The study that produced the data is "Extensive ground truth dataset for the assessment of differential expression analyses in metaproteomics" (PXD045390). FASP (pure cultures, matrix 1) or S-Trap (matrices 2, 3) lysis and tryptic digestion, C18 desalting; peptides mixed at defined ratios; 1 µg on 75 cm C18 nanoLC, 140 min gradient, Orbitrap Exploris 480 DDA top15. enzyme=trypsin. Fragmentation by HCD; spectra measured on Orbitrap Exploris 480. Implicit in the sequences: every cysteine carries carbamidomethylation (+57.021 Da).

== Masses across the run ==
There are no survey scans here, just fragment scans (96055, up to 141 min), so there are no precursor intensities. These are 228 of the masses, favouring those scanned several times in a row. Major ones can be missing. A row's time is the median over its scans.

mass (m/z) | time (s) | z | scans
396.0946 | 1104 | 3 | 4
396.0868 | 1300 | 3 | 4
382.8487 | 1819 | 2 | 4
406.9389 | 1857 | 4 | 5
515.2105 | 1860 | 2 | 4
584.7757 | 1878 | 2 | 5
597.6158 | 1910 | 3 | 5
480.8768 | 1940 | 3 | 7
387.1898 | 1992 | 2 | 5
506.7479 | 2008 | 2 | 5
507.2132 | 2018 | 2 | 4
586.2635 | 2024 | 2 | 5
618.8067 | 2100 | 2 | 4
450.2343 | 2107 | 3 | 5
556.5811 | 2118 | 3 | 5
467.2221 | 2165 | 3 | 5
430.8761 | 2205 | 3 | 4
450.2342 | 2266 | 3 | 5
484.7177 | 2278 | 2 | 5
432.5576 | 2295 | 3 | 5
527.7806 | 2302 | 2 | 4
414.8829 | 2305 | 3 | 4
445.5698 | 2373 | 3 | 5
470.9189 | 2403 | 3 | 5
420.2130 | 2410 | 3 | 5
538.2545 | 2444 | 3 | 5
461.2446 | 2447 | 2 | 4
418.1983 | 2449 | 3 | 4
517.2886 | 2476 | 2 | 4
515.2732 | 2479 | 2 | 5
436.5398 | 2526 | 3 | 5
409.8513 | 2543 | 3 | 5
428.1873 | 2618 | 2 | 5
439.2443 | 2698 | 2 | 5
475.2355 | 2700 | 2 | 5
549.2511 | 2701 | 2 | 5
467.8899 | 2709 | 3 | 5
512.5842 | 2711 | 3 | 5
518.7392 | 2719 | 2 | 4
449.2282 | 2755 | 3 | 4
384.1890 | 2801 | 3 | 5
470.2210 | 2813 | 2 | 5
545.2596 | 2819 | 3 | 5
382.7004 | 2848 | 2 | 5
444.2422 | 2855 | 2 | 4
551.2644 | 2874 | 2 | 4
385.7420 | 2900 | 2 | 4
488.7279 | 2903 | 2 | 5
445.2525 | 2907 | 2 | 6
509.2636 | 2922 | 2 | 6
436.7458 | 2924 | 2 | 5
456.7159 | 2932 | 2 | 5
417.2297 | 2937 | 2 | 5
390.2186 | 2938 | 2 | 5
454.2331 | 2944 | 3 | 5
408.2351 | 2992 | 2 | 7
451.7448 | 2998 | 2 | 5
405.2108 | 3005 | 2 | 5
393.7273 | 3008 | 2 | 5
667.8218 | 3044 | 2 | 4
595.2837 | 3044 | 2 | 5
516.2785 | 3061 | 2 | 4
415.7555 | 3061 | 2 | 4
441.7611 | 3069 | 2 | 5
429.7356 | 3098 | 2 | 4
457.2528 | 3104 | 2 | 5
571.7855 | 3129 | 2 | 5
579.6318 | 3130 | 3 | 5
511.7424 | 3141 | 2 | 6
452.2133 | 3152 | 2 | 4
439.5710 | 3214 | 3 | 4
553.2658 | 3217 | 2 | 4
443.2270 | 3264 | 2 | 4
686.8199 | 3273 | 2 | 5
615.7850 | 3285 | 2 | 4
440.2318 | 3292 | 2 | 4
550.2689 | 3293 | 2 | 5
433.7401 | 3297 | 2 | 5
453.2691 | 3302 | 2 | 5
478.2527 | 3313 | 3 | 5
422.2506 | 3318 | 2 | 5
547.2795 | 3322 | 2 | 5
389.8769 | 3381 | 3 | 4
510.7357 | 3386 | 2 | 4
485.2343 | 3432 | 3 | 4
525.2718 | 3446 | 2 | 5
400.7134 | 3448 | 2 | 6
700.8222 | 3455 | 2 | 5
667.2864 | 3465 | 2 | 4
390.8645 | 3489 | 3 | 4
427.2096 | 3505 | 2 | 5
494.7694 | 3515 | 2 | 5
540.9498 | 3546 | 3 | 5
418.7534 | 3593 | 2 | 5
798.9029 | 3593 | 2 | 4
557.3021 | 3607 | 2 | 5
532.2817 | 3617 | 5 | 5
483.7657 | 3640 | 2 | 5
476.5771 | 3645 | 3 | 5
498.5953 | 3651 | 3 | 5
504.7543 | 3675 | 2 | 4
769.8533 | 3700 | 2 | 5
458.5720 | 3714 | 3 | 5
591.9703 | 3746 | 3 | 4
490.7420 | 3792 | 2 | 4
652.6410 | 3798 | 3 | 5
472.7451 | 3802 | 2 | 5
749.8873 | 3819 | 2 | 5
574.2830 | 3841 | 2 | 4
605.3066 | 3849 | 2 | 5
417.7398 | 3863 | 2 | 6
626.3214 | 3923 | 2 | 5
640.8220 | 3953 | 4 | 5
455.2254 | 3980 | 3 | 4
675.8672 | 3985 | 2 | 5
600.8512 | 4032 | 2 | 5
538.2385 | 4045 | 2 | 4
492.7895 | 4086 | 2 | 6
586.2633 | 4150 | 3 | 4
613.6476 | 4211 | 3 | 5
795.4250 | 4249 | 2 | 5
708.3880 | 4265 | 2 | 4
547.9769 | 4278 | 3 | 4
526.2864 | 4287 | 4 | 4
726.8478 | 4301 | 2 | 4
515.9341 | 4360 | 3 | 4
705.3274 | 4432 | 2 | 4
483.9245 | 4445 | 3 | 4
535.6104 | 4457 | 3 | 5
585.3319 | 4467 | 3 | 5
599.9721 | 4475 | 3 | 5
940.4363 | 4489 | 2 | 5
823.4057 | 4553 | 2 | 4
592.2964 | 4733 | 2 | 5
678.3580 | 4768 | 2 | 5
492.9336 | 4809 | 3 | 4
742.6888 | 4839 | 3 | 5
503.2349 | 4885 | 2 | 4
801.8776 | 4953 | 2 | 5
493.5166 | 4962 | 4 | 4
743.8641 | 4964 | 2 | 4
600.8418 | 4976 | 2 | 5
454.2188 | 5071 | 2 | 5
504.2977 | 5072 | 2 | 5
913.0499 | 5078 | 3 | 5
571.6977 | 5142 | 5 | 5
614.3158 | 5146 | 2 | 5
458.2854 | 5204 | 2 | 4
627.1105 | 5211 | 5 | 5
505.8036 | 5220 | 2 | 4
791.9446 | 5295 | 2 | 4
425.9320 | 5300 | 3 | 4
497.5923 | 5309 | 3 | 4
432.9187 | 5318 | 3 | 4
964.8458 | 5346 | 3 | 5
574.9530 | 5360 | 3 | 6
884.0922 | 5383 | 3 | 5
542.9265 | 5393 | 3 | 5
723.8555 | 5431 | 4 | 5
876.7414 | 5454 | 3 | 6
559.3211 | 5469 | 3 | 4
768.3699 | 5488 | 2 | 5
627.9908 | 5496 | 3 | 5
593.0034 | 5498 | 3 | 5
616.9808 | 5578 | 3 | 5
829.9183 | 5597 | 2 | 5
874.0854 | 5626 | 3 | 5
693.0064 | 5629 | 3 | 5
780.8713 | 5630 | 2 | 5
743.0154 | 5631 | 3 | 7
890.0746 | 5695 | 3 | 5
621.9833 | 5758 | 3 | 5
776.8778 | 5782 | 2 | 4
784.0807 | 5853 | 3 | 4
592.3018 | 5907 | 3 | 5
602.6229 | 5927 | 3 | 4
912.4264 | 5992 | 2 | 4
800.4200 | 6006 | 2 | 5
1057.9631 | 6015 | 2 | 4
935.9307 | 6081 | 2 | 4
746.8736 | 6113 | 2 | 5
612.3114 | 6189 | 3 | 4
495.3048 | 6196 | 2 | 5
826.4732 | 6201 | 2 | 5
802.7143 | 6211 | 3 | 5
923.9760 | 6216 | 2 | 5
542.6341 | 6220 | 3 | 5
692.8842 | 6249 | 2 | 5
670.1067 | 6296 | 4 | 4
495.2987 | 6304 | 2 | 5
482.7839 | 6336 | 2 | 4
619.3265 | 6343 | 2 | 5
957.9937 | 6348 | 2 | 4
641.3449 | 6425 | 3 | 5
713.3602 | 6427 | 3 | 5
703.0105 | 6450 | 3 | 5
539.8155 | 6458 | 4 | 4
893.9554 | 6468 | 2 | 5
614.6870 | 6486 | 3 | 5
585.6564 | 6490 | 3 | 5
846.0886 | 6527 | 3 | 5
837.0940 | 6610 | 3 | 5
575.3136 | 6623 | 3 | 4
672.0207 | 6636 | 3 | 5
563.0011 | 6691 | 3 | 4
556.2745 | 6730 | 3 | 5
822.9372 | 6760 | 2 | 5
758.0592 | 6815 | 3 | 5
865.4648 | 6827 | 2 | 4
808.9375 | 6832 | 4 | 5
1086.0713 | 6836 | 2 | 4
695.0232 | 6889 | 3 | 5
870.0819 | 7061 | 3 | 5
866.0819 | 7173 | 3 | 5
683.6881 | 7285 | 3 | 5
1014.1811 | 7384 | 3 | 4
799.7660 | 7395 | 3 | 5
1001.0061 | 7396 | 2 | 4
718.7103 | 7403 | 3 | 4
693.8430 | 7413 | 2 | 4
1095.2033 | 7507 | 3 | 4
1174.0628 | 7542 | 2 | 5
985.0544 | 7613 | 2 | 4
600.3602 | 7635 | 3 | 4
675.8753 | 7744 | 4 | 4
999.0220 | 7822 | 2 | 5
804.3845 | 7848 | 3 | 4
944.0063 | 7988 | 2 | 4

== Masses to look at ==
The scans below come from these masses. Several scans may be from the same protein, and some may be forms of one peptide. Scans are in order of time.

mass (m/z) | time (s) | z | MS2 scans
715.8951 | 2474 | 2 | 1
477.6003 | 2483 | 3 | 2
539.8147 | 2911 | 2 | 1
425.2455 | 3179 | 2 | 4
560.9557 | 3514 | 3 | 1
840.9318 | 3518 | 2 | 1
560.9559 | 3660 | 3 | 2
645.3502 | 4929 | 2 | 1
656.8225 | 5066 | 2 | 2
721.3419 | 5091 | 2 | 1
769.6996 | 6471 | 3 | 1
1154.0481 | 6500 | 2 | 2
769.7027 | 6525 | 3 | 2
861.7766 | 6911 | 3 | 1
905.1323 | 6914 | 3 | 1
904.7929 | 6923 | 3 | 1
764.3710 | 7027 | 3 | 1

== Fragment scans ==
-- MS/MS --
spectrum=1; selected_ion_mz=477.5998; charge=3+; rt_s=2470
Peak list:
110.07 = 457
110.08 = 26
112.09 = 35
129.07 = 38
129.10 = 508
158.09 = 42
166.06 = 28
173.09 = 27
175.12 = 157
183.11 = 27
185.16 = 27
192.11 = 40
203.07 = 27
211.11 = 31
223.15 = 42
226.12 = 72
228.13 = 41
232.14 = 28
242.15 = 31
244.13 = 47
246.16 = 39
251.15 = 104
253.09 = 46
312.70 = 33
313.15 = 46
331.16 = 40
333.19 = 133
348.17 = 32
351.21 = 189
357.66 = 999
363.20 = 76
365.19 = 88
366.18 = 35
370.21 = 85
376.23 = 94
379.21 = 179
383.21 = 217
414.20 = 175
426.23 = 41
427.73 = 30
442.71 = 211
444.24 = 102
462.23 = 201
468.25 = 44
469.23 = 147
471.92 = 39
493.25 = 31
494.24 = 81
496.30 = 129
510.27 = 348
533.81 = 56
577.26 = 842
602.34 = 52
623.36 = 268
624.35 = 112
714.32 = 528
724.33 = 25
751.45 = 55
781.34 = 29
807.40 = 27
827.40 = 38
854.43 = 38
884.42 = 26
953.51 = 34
Candidate: LNHLVDDKIHAR (prob. 99%)
Protein: DNA-directed RNA polymerase subunit beta (rpoB, Q1MIE9, Rhizobium johnstonii)
Identified fragments:
immonium H 110.07
immonium R-NH3 112.09
y1-NH3 158.09
y1 175.12
y3 2+ 192.11
b2-NH3 211.11
b2 228.13
y2 246.16
y5 2+ 312.70
b3-NH3 348.17
b3 365.19
y3-NH3 366.18
y6 2+ 370.21
y3 383.21
y7 2+ 427.73
b8 2+ 468.25
precursor-NH3 3+ 471.92
y4 496.30
y9 2+ 533.81
y10 2+ 602.34
b7 807.40
y8 953.51
Probable co-eluting peptide: SDKLFSTR, 2+, precursor 477.26. Ions: b2 203.07, b3 331.16, y3 363.20, b4 444.24, y4 510.27, y6 751.45

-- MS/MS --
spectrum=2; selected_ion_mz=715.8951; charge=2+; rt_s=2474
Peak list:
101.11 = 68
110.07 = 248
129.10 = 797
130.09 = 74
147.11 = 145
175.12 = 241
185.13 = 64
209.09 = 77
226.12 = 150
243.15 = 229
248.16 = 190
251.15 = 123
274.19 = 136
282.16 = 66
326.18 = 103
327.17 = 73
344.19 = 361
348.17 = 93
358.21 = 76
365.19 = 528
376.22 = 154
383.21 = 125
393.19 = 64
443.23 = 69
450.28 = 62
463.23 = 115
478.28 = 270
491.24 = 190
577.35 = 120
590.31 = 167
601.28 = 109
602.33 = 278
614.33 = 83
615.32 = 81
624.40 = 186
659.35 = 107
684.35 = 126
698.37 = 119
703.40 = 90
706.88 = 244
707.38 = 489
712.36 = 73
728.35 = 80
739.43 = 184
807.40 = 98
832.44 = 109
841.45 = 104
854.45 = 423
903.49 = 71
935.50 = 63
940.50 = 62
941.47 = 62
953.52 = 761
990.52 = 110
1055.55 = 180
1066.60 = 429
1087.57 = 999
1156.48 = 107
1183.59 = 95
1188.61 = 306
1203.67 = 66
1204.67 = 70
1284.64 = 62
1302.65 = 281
Same neutral mass as scan 1, at another charge and at about the same time. The peaks in common include that scan's b3, b7, y1, y3, y8 and y10 2+.
Candidate: LNHLVDDKIHAR (prob. 99%)
Protein: DNA-directed RNA polymerase subunit beta (rpoB, Q1MIE9, Rhizobium johnstonii)
Identified fragments:
immonium K 101.11
immonium H 110.07
y1 175.12
int. HL 251.15
b3-NH3 348.17
b3 365.19
y3 383.21
a4 450.28
b4 478.28
b5 577.35
y10 2+ 602.33
y5 624.40
y11 2+ 659.35
precursor-H2O 2+ 706.88
precursor-NH3 2+ 707.38
y6 739.43
b7 807.40
y7 854.45
b8 935.50
y8 953.52
y9 1066.60
y10 1203.67
y10 M+1 1204.67
Probable co-eluting peptide: KNTPSAEIVDQTK, 2+, precursor 715.88. Ions: y1 147.11, b2 243.15, y2 248.16, b3 344.19, y3 376.22, y4 491.24, y5 590.31, y6 703.40, b7 728.35, y7 832.44, b8 841.45, y9 990.52, y10 1087.57, y11 1188.61, b12 1284.64

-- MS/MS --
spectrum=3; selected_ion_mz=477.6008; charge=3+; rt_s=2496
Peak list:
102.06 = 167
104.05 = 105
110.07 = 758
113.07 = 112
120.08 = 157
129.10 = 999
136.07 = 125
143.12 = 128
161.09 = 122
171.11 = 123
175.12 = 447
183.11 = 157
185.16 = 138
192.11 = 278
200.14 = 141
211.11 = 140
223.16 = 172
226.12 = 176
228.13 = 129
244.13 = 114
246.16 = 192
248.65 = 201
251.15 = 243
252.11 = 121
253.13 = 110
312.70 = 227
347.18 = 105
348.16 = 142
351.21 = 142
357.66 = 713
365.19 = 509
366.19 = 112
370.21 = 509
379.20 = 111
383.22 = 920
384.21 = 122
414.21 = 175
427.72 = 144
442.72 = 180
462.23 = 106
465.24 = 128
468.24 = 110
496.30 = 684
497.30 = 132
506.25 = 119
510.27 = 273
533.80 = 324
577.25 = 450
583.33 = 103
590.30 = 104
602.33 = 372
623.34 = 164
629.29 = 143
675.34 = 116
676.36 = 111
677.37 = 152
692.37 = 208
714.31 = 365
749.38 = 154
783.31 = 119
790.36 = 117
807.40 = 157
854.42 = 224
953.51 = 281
The same precursor as scan 1 and at about the same time. Recurring here: scan 1's y3, y3 2+, y4, y5 2+, y6 2+, y8, y9 2+ and y10 2+.
Candidate: LNHLVDDKIHAR (prob. 99%)
Protein: DNA-directed RNA polymerase subunit beta (rpoB, Q1MIE9, Rhizobium johnstonii)
Identified fragments:
immonium H 110.07
y1 175.12
y3 2+ 192.11
a2 200.14
b2-NH3 211.11
int. HL-CO 223.16
b2 228.13
y2 246.16
y4 2+ 248.65
int. HL 251.15
y5 2+ 312.70
b3-H2O 347.18
b3-NH3 348.16
b3 365.19
y3-NH3 366.19
y6 2+ 370.21
y3 383.22
y4 496.30
y9 2+ 533.80
y10 2+ 602.33
b6 692.37
b7 807.40
y8 953.51

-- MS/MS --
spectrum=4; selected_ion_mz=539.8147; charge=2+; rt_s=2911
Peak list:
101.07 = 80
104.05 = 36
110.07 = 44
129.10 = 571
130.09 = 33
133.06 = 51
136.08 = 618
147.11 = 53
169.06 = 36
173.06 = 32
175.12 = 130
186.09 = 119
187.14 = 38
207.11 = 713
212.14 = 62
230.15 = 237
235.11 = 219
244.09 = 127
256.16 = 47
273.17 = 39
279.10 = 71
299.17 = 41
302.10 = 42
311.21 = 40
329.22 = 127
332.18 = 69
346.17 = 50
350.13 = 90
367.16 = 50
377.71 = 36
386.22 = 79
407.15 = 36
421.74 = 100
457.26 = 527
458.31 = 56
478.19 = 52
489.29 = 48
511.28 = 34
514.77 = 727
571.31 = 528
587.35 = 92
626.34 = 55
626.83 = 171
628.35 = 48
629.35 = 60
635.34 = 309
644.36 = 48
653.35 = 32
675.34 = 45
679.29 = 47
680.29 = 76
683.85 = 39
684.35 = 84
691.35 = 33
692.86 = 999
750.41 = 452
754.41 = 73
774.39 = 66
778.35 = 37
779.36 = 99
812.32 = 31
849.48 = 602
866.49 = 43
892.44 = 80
Candidate: TKVYEAIVR (prob. 95%)
Protein: DNA-directed RNA polymerase subunit beta (rpoB, Q1MIE9, Rhizobium johnstonii)
Identified fragments:
immonium Y 136.08
y1 175.12
b2-H2O 212.14
b2 230.15
b3-H2O 311.21
b3 329.22
y4 458.31
y8 2+ 489.29
y5 587.35
b6-NH3 675.34
y6 750.41
y7 849.48

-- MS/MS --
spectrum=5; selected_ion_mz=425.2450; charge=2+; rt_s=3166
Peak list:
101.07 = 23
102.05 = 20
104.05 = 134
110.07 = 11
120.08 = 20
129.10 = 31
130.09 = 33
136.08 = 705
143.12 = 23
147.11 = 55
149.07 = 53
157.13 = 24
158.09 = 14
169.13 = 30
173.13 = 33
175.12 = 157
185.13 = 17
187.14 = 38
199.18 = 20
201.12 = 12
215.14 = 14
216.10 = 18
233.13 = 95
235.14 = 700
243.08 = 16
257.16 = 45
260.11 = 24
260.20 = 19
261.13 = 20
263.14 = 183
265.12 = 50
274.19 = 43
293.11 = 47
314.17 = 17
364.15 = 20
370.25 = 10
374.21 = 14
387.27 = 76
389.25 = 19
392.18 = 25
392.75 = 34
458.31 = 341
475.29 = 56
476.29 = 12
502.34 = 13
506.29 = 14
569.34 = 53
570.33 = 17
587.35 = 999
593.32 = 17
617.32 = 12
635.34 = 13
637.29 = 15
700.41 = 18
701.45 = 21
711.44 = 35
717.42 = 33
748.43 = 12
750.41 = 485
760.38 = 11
Relative to scan 4, the neutral mass is about 229.14 Da lighter. Shared peaks include scan 4's y1, y4, y5 and y6.
Candidate: VYEAIVR (prob. 99%)
Protein: DNA-directed RNA polymerase subunit beta (rpoB, Q1MIE9, Rhizobium johnstonii)
Identified fragments:
immonium E 102.05
immonium Y 136.08
int. AI-CO 157.13
y1-NH3 158.09
y1 175.12
int. AI 185.13
a2 235.14
y2-NH3 257.16
b2 263.14
int. YE-CO 265.12
y2 274.19
int. YE 293.11
int. EAI 314.17
int. YEA 364.15
y3-NH3 370.25
y3 387.27
b3 392.18
y4 458.31
y5-H2O 569.34
y5-NH3 570.33
y5 587.35
y6 750.41

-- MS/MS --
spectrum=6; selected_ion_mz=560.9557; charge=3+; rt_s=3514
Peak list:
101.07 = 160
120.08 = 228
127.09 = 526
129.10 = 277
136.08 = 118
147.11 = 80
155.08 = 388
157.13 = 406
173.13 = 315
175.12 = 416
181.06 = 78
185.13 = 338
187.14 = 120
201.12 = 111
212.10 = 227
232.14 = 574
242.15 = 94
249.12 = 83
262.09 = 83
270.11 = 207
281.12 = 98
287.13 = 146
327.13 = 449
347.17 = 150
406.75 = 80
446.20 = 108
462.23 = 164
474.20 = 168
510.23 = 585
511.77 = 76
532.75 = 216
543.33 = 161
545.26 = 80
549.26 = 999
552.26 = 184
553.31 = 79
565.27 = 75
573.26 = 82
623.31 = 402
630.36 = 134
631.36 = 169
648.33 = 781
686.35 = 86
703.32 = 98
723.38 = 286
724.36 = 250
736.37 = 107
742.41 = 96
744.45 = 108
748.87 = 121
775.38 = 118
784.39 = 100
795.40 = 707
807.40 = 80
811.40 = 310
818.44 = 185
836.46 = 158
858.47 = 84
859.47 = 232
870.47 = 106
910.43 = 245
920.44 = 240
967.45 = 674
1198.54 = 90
Candidate: LAGLKDSGQSTLYDGR (prob. 99%)
Protein: DNA-directed RNA polymerase subunit beta (rpoB, Q1MIE9, Rhizobium johnstonii)
Identified fragments:
immonium Q 101.07
immonium Y 136.08
a2 157.13
y1 175.12
b2 185.13
y2 232.14
b3 242.15
y3 347.17
y4 510.23
y5 623.31
y6 724.36
b8 742.41
y14 2+ 748.87
y15-H2O 2+ 775.38
y15 2+ 784.39
y7 811.40
b9 870.47
y11 1198.54
Probable co-eluting peptide: GPGDFVSTADR, 2+, precursor 561.26. Ions: b2 155.08, b3 212.10, b4 327.13, y4 462.23, b5 474.20, y5 549.26, b6 573.26, y6 648.33, y7 795.40, y8 910.43, y9 967.45

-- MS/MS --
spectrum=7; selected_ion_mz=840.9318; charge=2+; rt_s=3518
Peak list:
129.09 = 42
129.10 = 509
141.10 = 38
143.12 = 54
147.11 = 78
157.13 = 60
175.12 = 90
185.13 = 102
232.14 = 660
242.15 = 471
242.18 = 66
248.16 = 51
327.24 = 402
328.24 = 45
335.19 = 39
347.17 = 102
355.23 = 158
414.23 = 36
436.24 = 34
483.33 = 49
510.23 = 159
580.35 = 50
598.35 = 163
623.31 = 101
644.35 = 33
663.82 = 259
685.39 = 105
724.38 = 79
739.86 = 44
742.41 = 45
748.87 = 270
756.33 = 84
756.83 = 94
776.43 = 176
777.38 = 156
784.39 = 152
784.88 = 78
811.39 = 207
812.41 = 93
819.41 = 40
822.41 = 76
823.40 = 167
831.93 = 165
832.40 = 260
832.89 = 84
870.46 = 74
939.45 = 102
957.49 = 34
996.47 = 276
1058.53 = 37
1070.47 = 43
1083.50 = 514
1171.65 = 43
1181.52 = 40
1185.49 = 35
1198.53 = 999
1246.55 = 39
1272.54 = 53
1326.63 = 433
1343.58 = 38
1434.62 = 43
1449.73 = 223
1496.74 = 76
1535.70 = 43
Same neutral mass as scan 6, in a different charge state and at about the same time. Recurring here: that scan's y2, y3, y4, y5, y7, y11, y14 2+ and y15 2+.
Candidate: LAGLKDSGQSTLYDGR (prob. 99%)
Protein: DNA-directed RNA polymerase subunit beta (rpoB, Q1MIE9, Rhizobium johnstonii)
Identified fragments:
a2 157.13
y1 175.12
b2 185.13
y2 232.14
b3 242.15
a4 327.24
y3 347.17
b4 355.23
int. GLKD 414.23
b5 483.33
y4 510.23
b6-H2O 580.35
b6 598.35
y5 623.31
y12 2+ 663.82
b7 685.39
y14-H2O 2+ 739.86
b8 742.41
y14 2+ 748.87
y15 2+ 784.39
y7 811.39
precursor-H2O 2+ 831.93
precursor-NH3 2+ 832.40
b9 870.46
y8 939.45
b10 957.49
y9 996.47
b11 1058.53
y10 1083.50
b12 1171.65
y11-NH3 1181.52
y11 1198.53
y12 1326.63
b14 1449.73
y14 1496.74

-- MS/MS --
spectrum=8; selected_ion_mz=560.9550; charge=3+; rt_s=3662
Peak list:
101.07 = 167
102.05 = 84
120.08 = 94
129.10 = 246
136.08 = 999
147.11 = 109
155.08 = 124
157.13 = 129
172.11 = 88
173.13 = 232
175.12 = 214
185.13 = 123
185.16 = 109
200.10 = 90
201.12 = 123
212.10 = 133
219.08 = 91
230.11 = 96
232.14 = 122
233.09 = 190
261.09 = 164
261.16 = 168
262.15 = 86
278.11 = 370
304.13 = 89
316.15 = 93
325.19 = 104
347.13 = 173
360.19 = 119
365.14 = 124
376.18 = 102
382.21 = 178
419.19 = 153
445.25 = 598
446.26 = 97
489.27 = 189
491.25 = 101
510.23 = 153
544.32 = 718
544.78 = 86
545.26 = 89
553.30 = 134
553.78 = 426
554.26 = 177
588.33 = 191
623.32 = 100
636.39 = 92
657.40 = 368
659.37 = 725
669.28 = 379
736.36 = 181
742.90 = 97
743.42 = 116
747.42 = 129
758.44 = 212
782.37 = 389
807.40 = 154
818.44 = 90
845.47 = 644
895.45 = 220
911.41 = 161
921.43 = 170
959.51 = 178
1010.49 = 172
Same precursor as scan 6, but 2 min later. The peaks in common include scan 6's b2, y1, y2, y4 and y5.
Candidate: LAGLKDSGQSTLYDGR (prob. 90%)
Protein: DNA-directed RNA polymerase subunit beta (rpoB, Q1MIE9, Rhizobium johnstonii)
Identified fragments:
immonium Q 101.07
immonium Y 136.08
a2 157.13
y1 175.12
b2 185.13
y2 232.14
y4 510.23
y5 623.32
Probable co-eluting peptide: YNSVAVLDGGK, 2+, precursor 561.80. Ions: y1 147.11, y3 261.16, b2 278.11, b3 365.14, y4 376.18, y5 489.27, y6 588.33, y7 659.37, y8 758.44, y9 845.47, y10 959.51

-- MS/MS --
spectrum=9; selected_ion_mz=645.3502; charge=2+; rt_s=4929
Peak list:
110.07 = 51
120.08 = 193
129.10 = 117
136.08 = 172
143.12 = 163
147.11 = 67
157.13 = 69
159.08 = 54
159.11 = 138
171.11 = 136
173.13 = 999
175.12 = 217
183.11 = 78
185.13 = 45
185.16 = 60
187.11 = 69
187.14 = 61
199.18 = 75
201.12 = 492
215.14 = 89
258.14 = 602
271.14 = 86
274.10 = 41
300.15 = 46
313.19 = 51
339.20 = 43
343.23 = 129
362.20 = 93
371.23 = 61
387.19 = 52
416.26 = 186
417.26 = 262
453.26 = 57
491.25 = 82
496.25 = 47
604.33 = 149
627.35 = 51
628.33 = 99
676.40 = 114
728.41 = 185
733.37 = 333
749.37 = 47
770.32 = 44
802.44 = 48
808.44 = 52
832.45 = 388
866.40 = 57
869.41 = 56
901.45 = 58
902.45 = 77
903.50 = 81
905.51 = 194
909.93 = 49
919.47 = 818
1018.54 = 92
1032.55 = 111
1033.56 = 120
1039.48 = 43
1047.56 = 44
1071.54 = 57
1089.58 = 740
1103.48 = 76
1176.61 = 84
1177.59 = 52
Candidate: SLGLSVELENTK (prob. 99%)
Protein: DNA-directed RNA polymerase subunit beta (rpoB, Q1MIE9, Rhizobium johnstonii)
Identified fragments:
y1-H2O 129.10
int. LG-CO 143.12
y1 147.11
int. SV-CO 159.11
int. LG 171.11
a2 173.13
b2-H2O 183.11
int. SV 187.11
b2 201.12
b3 258.14
a4 343.23
y3 362.20
b4 371.23
y4 491.25
y5 604.33
y6 733.37
y8-NH3 902.45
y8 919.47
y9 1032.55
y9 M+1 1033.56
y10 1089.58

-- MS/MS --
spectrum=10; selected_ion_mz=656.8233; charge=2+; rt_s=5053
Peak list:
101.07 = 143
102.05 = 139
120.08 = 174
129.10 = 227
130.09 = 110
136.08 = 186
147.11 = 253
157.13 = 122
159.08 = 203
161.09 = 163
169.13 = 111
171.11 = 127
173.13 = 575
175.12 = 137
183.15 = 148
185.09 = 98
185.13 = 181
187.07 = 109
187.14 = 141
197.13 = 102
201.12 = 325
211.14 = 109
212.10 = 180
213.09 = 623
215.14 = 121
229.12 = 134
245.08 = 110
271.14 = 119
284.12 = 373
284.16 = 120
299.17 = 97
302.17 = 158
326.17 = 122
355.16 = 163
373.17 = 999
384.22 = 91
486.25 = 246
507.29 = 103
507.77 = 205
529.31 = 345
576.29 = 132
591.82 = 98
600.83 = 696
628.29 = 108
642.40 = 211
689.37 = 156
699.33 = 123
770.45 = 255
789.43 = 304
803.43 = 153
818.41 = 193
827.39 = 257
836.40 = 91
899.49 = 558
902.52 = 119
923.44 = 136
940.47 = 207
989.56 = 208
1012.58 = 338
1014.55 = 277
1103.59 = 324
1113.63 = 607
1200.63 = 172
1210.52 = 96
Candidate: LDEAQAAQLPDAA (prob. 99%)
Protein: DNA-directed RNA polymerase subunit beta (rpoB, Q1MIE9, Rhizobium johnstonii)
Identified fragments:
immonium Q 101.07
immonium E 102.05
y2 161.09
a2 201.12
b2 229.12
int. AQA 271.14
int. PDA 284.12
int. LPD 326.17
y4-H2O 355.16
y4 373.17
int. AAQL 384.22
y5 486.25
b6 628.29
b7 699.33
b8 827.39
b9-NH3 923.44
b9 940.47

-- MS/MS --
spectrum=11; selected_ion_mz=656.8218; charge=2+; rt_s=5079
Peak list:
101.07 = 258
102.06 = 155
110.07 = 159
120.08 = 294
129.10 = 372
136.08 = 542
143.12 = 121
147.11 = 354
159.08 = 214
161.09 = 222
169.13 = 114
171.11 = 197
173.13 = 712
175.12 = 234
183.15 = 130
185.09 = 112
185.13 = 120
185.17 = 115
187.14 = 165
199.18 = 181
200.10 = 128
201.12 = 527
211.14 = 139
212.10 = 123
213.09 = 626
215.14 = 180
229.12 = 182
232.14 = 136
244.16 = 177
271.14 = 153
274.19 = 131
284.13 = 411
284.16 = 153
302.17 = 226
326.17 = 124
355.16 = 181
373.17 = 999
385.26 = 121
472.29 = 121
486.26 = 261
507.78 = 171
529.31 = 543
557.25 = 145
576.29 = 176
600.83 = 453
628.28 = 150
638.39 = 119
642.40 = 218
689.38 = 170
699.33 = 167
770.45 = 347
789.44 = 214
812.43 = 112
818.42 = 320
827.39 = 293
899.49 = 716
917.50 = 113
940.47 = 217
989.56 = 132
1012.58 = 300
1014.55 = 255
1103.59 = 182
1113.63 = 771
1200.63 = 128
The same precursor as scan 10 and at about the same time. Shared peaks include scan 10's b2, b6, b7, b8, b9, y2, y4 and y5.
Candidate: LDEAQAAQLPDAA (prob. 99%)
Protein: DNA-directed RNA polymerase subunit beta (rpoB, Q1MIE9, Rhizobium johnstonii)
Identified fragments:
immonium Q 101.07
immonium E 102.06
y2 161.09
a2 201.12
b2 229.12
int. AQA 271.14
int. PDA 284.13
int. LPD 326.17
y4-H2O 355.16
y4 373.17
y5 486.26
b5 557.25
b6 628.28
b7 699.33
b8 827.39
b9 940.47

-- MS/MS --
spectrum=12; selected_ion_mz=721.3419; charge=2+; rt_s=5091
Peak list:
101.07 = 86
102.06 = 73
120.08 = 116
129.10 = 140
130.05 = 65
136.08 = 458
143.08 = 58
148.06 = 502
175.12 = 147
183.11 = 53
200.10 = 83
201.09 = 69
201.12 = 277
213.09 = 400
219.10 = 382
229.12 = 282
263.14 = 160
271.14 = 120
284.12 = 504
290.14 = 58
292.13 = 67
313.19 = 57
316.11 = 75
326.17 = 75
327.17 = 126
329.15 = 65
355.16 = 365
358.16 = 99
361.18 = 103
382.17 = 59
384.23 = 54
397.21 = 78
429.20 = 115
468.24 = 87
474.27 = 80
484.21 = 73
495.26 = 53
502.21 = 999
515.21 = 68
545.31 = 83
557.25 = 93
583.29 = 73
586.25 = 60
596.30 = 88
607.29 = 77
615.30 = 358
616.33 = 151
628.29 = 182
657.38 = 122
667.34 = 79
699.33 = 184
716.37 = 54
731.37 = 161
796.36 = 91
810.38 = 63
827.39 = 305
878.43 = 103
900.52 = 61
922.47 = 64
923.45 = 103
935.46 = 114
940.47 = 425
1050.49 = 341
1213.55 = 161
Against scan 10, the neutral mass is about 129.04 Da heavier. Shared peaks include scan 10's b2, b6, b7, b8 and b9. Shifted by that mass: scan 10's y2 to 290.14 (y3 here), y4 to 502.21 (y5 here), y5 to 615.30 (y6 here).
Candidate: LDEAQAAQLPDAAE (prob. 99%)
Protein: DNA-directed RNA polymerase subunit beta (rpoB, Q1MIE9, Rhizobium johnstonii)
Identified fragments:
immonium Q 101.07
immonium E 102.06
y1-H2O 130.05
int. AA 143.08
y1 148.06
int. AQ 200.10
y2-H2O 201.09
a2 201.12
int. PD 213.09
y2 219.10
b2 229.12
int. AQA 271.14
int. PDA 284.12
y3 290.14
int. DEA 316.11
int. LPD 326.17
int. EAQ 329.15
int. PDAA 355.16
b3 358.16
int. LPDA 397.21
b4 429.20
y5-H2O 484.21
y5 502.21
b5 557.25
y6 615.30
b6 628.29
b7 699.33
b8 827.39
b9-H2O 922.47
b9-NH3 923.45
b9 940.47
Probable co-eluting peptide: EVYDGFDAAIGER, 2+, precursor 721.33. Ions: y1 175.12, y3 361.18, y4 474.27, y5 545.31, y7 731.37, y8 878.43, y10 1050.49, y11 1213.55

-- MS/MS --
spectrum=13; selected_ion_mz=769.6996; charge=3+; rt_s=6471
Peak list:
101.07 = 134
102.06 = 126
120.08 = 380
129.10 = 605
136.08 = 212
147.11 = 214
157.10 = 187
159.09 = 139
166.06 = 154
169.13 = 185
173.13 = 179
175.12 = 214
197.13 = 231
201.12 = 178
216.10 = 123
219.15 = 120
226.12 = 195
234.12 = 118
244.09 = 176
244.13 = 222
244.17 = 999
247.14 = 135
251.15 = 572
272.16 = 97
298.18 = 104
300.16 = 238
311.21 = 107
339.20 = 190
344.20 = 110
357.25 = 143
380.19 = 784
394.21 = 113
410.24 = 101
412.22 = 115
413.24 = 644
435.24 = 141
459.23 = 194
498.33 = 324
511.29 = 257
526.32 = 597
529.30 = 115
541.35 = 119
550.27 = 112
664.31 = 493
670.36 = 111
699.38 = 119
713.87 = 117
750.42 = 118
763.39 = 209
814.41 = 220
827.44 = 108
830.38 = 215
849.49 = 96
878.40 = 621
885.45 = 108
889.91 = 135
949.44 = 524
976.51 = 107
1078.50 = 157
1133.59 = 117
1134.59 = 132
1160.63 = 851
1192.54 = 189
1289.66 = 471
Candidate: GVSIATPVFDGANEADVNDM[Oxidation]LR (prob. 99%)
Protein: DNA-directed RNA polymerase subunit beta (rpoB, Q1MIE9, Rhizobium johnstonii)
Identified fragments:
immonium E 102.06
immonium F 120.08
a2 129.10
b2 157.10
y1 175.12
b3-H2O 226.12
int. DGA 244.09
b3 244.13
int. SIA 272.16
int. TPV 298.18
b4-H2O 339.20
int. PVF 344.20
b5-H2O 410.24
y3 435.24
int. PVFD 459.23
b6-H2O 511.29
b6 529.30
y4 550.27
y5 664.31
y6-CH4SO 699.38
y6 763.39
y7-CH4SO 814.41
y7 878.40
y16 2+ 889.91
y8 949.44
y9 1078.50
y10 1192.54

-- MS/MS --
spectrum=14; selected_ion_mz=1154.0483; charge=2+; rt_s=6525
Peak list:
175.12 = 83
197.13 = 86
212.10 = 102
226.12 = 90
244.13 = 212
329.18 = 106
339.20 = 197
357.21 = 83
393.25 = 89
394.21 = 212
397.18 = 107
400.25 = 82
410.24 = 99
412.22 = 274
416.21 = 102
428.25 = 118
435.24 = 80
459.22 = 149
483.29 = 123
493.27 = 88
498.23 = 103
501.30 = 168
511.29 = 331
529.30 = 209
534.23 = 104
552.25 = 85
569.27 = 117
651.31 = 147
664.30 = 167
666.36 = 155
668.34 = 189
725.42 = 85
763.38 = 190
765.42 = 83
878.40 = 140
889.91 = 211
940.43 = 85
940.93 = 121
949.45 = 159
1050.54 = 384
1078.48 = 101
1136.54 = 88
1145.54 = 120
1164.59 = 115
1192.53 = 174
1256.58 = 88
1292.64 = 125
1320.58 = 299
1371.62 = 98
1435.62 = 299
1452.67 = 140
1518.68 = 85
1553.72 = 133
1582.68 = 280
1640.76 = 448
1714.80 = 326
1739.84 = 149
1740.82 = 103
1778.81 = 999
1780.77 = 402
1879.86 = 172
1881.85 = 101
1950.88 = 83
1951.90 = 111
The same neutral mass as scan 13, at another charge. Shared peaks include scan 13's y3, y5, y6, y7, y8, y9, y10 and y16 2+.
Candidate: GVSIATPVFDGANEADVNDM[Oxidation]LR (prob. 99%)
Protein: DNA-directed RNA polymerase subunit beta (rpoB, Q1MIE9, Rhizobium johnstonii)
Identified fragments:
y1 175.12
int. PV 197.13
b3-H2O 226.12
b3 244.13
b4-H2O 339.20
b4 357.21
a5 400.25
b5-H2O 410.24
b5 428.25
y3 435.24
int. PVFD 459.22
a6 501.30
b6-H2O 511.29
b6 529.30
y5 664.30
b8 725.42
y6 763.38
y7 878.40
y16 2+ 889.91
y17 2+ 940.43
y17 2+ M+1 940.93
y8 949.45
y9 1078.48
precursor-NH3 2+ 1145.54
y10 1192.53
y12-CH4SO 1256.58
y12 1320.58
y13 1435.62
y14-CH4SO 1518.68
y14 1582.68
y16-CH4SO 1714.80
b18-H2O 1739.84
b18-NH3 1740.82
y16 1778.81
y17 1879.86
y18 1950.88
Probable co-eluting peptide: NPGGATAVSTCGANPGMVSWFVK, 2+, precursor 1154.55. Ions: b2 212.10, y3 393.25, b5 397.18, b7 569.27, y5 666.36, b8 668.34, y9 1050.54, y10 1164.59, y12 1292.64, y13 1452.67, y14 1553.72, y15 1640.76

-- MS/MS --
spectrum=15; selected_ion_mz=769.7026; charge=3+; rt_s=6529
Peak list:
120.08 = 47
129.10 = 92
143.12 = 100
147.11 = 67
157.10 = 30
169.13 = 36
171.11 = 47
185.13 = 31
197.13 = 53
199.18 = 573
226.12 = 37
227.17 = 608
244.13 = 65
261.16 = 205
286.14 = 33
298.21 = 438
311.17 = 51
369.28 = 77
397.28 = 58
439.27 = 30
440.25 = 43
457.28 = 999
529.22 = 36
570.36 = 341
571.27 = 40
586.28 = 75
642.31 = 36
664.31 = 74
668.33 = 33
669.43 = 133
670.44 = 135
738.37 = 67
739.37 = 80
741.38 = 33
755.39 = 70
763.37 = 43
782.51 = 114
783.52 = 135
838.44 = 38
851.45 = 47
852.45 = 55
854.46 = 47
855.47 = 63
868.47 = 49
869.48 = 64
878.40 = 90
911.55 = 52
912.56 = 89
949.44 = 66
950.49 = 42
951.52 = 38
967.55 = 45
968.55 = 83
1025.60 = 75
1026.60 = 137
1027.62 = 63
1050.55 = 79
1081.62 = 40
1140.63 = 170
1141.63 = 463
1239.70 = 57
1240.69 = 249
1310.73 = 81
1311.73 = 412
The same neutral mass as scan 14, at another charge and at about the same time. The peaks in common include scan 14's b3, y5, y6, y7 and y8.
Candidate: GVSIATPVFDGANEADVNDM[Oxidation]LR (prob. 90%)
Protein: DNA-directed RNA polymerase subunit beta (rpoB, Q1MIE9, Rhizobium johnstonii)
Identified fragments:
immonium F 120.08
a2 129.10
b2 157.10
b3-H2O 226.12
b3 244.13
y5 664.31
y6 763.37
y7 878.40
y8 949.44
Probable co-eluting peptide: LLAVDNELVLPVNK, 2+, precursor 768.95. Ions: y1 147.11, b2 227.17, y2 261.16, b3 298.21, y4 457.28, y5 570.36, y6 669.43, b7 755.39, y7 782.51, b8 868.47, b9 967.55, y9 1025.60, y10 1140.63, y12 1310.73

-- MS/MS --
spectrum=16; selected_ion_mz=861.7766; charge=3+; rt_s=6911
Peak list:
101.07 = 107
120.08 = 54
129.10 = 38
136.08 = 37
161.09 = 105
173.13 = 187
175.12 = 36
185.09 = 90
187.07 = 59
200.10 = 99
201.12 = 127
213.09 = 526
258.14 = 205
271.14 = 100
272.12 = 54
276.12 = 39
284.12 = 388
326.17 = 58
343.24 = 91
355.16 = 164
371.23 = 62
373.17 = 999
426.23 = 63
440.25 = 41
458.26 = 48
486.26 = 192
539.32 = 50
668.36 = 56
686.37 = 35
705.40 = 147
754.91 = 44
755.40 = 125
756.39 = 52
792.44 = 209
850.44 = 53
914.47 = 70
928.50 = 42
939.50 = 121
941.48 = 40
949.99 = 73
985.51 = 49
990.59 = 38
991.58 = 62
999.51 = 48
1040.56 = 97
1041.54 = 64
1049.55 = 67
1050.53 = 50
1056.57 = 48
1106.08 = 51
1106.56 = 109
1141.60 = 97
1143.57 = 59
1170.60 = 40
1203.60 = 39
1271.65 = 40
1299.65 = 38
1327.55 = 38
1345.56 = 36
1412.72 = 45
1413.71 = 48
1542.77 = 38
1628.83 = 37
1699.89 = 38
Compared with scan 10, the neutral mass is about 1270.68 Da heavier. Recurring here: scan 10's y2, y4 and y5.
Candidate: SLGLSVELENTKLDEAQAAQLPDAA (prob. 99%)
Protein: DNA-directed RNA polymerase subunit beta (rpoB, Q1MIE9, Rhizobium johnstonii)
Identified fragments:
immonium Q 101.07
y2 161.09
a2 173.13
int. PD-CO 185.09
int. DA 187.07
int. AQ 200.10
b2 201.12
int. PD 213.09
b3 258.14
int. AQA 271.14
y3 276.12
int. PDA 284.12
int. LPD 326.17
a4 343.24
y4-H2O 355.16
b4 371.23
y4 373.17
b5-H2O 440.25
b5 458.26
y5 486.26
b6-H2O 539.32
b7-H2O 668.36
b7 686.37
y8 756.39
b16 2+ 850.44
b17 2+ 914.47
b9 928.50
b18-NH3 2+ 941.48
b18 2+ 949.99
b19 2+ 985.51
b20 2+ 1049.55
b21 2+ 1106.08
b11 1143.57
b23-NH3 2+ 1203.60
b15 1628.83
b16 1699.89

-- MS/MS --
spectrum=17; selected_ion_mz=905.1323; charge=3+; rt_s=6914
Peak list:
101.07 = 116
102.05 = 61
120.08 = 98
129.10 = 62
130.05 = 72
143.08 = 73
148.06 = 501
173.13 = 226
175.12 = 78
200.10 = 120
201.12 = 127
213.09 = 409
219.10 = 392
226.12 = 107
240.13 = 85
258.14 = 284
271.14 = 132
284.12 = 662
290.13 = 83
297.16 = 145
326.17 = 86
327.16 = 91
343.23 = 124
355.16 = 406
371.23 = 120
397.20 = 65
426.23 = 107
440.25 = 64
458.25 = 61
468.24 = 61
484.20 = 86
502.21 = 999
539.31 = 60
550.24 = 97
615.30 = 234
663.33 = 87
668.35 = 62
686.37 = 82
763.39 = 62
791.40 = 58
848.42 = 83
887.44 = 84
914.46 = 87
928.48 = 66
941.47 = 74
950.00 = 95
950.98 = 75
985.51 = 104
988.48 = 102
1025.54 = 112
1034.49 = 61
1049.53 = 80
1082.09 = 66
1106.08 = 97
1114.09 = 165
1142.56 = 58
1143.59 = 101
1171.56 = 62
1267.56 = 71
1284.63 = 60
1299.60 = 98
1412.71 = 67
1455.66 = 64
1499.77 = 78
Candidate: SLGLSVELENTKLDEAQAAQLPDAAE isolated at M+1 (prob. 90%)
Protein: DNA-directed RNA polymerase subunit beta (rpoB, Q1MIE9, Rhizobium johnstonii)
Identified fragments:
immonium Q 101.07
immonium E 102.05
y1-H2O 130.05
int. AA 143.08
y1 148.06
a2 173.13
int. AQ 200.10
b2 201.12
int. PD 213.09
y2 219.10
b3-H2O 240.13
b3 258.14
int. AQA 271.14
int. PDA 284.12
y3 290.13
int. LPD 326.17
a4 343.23
int. PDAA 355.16
b4 371.23
int. LPDA 397.20
b5-H2O 440.25
b5 458.25
y5-H2O 484.20
y5 502.21
b6-H2O 539.31
y6 615.30
b7-H2O 668.35
b7 686.37
b17 2+ 914.46
b18-NH3 2+ 941.47
b18 2+ 950.00
b19 2+ 985.51
b20 2+ 1049.53
b21 2+ 1106.08
b11 1143.59
y22 2+ 1171.56
b14 1499.77

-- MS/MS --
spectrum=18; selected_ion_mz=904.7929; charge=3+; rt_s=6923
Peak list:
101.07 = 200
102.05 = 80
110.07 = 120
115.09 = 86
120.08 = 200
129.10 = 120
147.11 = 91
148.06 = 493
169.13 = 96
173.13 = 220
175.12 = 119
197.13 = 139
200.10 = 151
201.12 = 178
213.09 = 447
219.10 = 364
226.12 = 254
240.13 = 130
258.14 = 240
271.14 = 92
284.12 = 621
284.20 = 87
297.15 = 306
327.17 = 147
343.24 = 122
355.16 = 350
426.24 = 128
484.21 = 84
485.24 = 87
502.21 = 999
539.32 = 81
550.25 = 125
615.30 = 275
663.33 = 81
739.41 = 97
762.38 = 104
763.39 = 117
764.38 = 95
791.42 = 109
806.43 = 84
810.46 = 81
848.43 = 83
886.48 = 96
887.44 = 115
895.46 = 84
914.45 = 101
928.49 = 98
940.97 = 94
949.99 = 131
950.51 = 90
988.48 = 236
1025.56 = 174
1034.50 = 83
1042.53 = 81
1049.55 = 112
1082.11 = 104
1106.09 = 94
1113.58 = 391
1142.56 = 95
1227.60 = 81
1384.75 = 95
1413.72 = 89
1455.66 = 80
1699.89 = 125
Relative to scan 16, the neutral mass is about 129.05 Da heavier. Recurring here: scan 16's b2, b3, b9, b16, b18 2+, b20 2+ and b21 2+. Shifted by that mass: scan 16's y4 to 502.21 (y5 here), y5 to 615.30 (y6 here).
Candidate: SLGLSVELENTKLDEAQAAQLPDAAE (prob. 90%)
Protein: DNA-directed RNA polymerase subunit beta (rpoB, Q1MIE9, Rhizobium johnstonii)
Identified fragments:
immonium Q 101.07
immonium E 102.05
y1 148.06
a2 173.13
b2 201.12
y2 219.10
b3-H2O 240.13
b3 258.14
int. AQA 271.14
int. PDA 284.12
int. LGL 284.20
int. TKL 343.24
int. PDAA 355.16
y5-H2O 484.21
y5 502.21
b6-H2O 539.32
y6 615.30
b9 928.49
b18-H2O 2+ 940.97
b18 2+ 949.99
b10 1042.53
b20 2+ 1049.55
b21 2+ 1106.09
b13 1384.75
b16 1699.89

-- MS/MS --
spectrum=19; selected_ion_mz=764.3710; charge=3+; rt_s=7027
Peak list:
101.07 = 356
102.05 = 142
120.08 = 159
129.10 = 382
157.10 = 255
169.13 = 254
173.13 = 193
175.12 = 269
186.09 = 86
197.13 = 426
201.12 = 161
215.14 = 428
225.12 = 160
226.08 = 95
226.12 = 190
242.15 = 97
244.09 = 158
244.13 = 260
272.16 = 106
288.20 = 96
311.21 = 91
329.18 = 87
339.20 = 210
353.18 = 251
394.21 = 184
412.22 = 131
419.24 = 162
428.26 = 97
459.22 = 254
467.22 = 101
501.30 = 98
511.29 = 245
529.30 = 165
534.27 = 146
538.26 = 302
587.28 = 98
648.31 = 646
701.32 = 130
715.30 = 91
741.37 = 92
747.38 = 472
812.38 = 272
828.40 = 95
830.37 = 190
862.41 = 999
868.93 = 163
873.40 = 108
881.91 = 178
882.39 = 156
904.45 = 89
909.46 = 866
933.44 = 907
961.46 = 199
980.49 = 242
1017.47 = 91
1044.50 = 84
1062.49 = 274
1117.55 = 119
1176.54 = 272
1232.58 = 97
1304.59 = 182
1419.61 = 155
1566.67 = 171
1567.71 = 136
Relative to scan 13, the neutral mass is about 15.99 Da lighter. The peaks in common include that scan's b2, b3, b6 and y1. Shifted by that mass: scan 13's y3 to 419.24, y4 to 534.27, y5 to 648.31, y7 to 862.41, y8 to 933.44.
Candidate: GVSIATPVFDGANEADVNDMLR (prob. 99%)
Protein: DNA-directed RNA polymerase subunit beta (rpoB, Q1MIE9, Rhizobium johnstonii)
Identified fragments:
immonium E 102.05
immonium F 120.08
a2 129.10
b2 157.10
int. PV-CO 169.13
int. SI-CO 173.13
y1 175.12
int. AN 186.09
int. PV 197.13
int. SI 201.12
int. NE-H2O 226.08
b3-H2O 226.12
int. NE 244.09
b3 244.13
int. SIA 272.16
y2 288.20
b4-H2O 339.20
y3 419.24
b5 428.26
int. PVFD 459.22
y8 2+ 467.22
a6 501.30
b6-H2O 511.29
b6 529.30
y4 534.27
int. PVFDGA 587.28
y5 648.31
y6 747.38
y7 862.41
y16-NH3 2+ 873.40
y16 2+ 881.91
y8 933.44
y9 1062.49
y21 2+ 1117.55
y10 1176.54
y12 1304.59
y13 1419.61
y14 1566.67

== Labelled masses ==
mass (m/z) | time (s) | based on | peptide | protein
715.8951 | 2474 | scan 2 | LNHLVDDKIHAR | rpoB
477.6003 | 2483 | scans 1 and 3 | LNHLVDDKIHAR | rpoB
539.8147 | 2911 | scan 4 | TKVYEAIVR | rpoB
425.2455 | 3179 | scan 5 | VYEAIVR | rpoB
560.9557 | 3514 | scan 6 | LAGLKDSGQSTLYDGR | rpoB
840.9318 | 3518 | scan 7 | LAGLKDSGQSTLYDGR | rpoB
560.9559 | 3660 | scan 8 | LAGLKDSGQSTLYDGR | rpoB
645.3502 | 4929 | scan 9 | SLGLSVELENTK | rpoB
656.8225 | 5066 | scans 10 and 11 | LDEAQAAQLPDAA | rpoB
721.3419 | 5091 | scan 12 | LDEAQAAQLPDAAE | rpoB
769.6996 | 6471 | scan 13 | GVSIATPVFDGANEADVNDM[Oxidation]LR | rpoB
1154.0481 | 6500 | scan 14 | GVSIATPVFDGANEADVNDM[Oxidation]LR | rpoB
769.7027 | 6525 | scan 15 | GVSIATPVFDGANEADVNDM[Oxidation]LR | rpoB
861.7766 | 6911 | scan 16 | SLGLSVELENTKLDEAQAAQLPDAA | rpoB
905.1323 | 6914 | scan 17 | SLGLSVELENTKLDEAQAAQLPDAAE isolated at M+1 | rpoB
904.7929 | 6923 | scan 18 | SLGLSVELENTKLDEAQAAQLPDAAE | rpoB
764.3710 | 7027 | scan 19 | GVSIATPVFDGANEADVNDMLR | rpoB

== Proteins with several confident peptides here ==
- Scans 1, 2, 3, 4, 5, 6, 7, 8, 9, 10, 11, 12, 13, 14, 15, 16, 17, 18 and 19: 10 peptides of DNA-directed RNA polymerase subunit beta (rpoB, Q1MIE9, Rhizobium johnstonii). These scans cover residues 1201-1238, 1257-1268, 1324-1332 and 1354-1379 of its 1379 residues.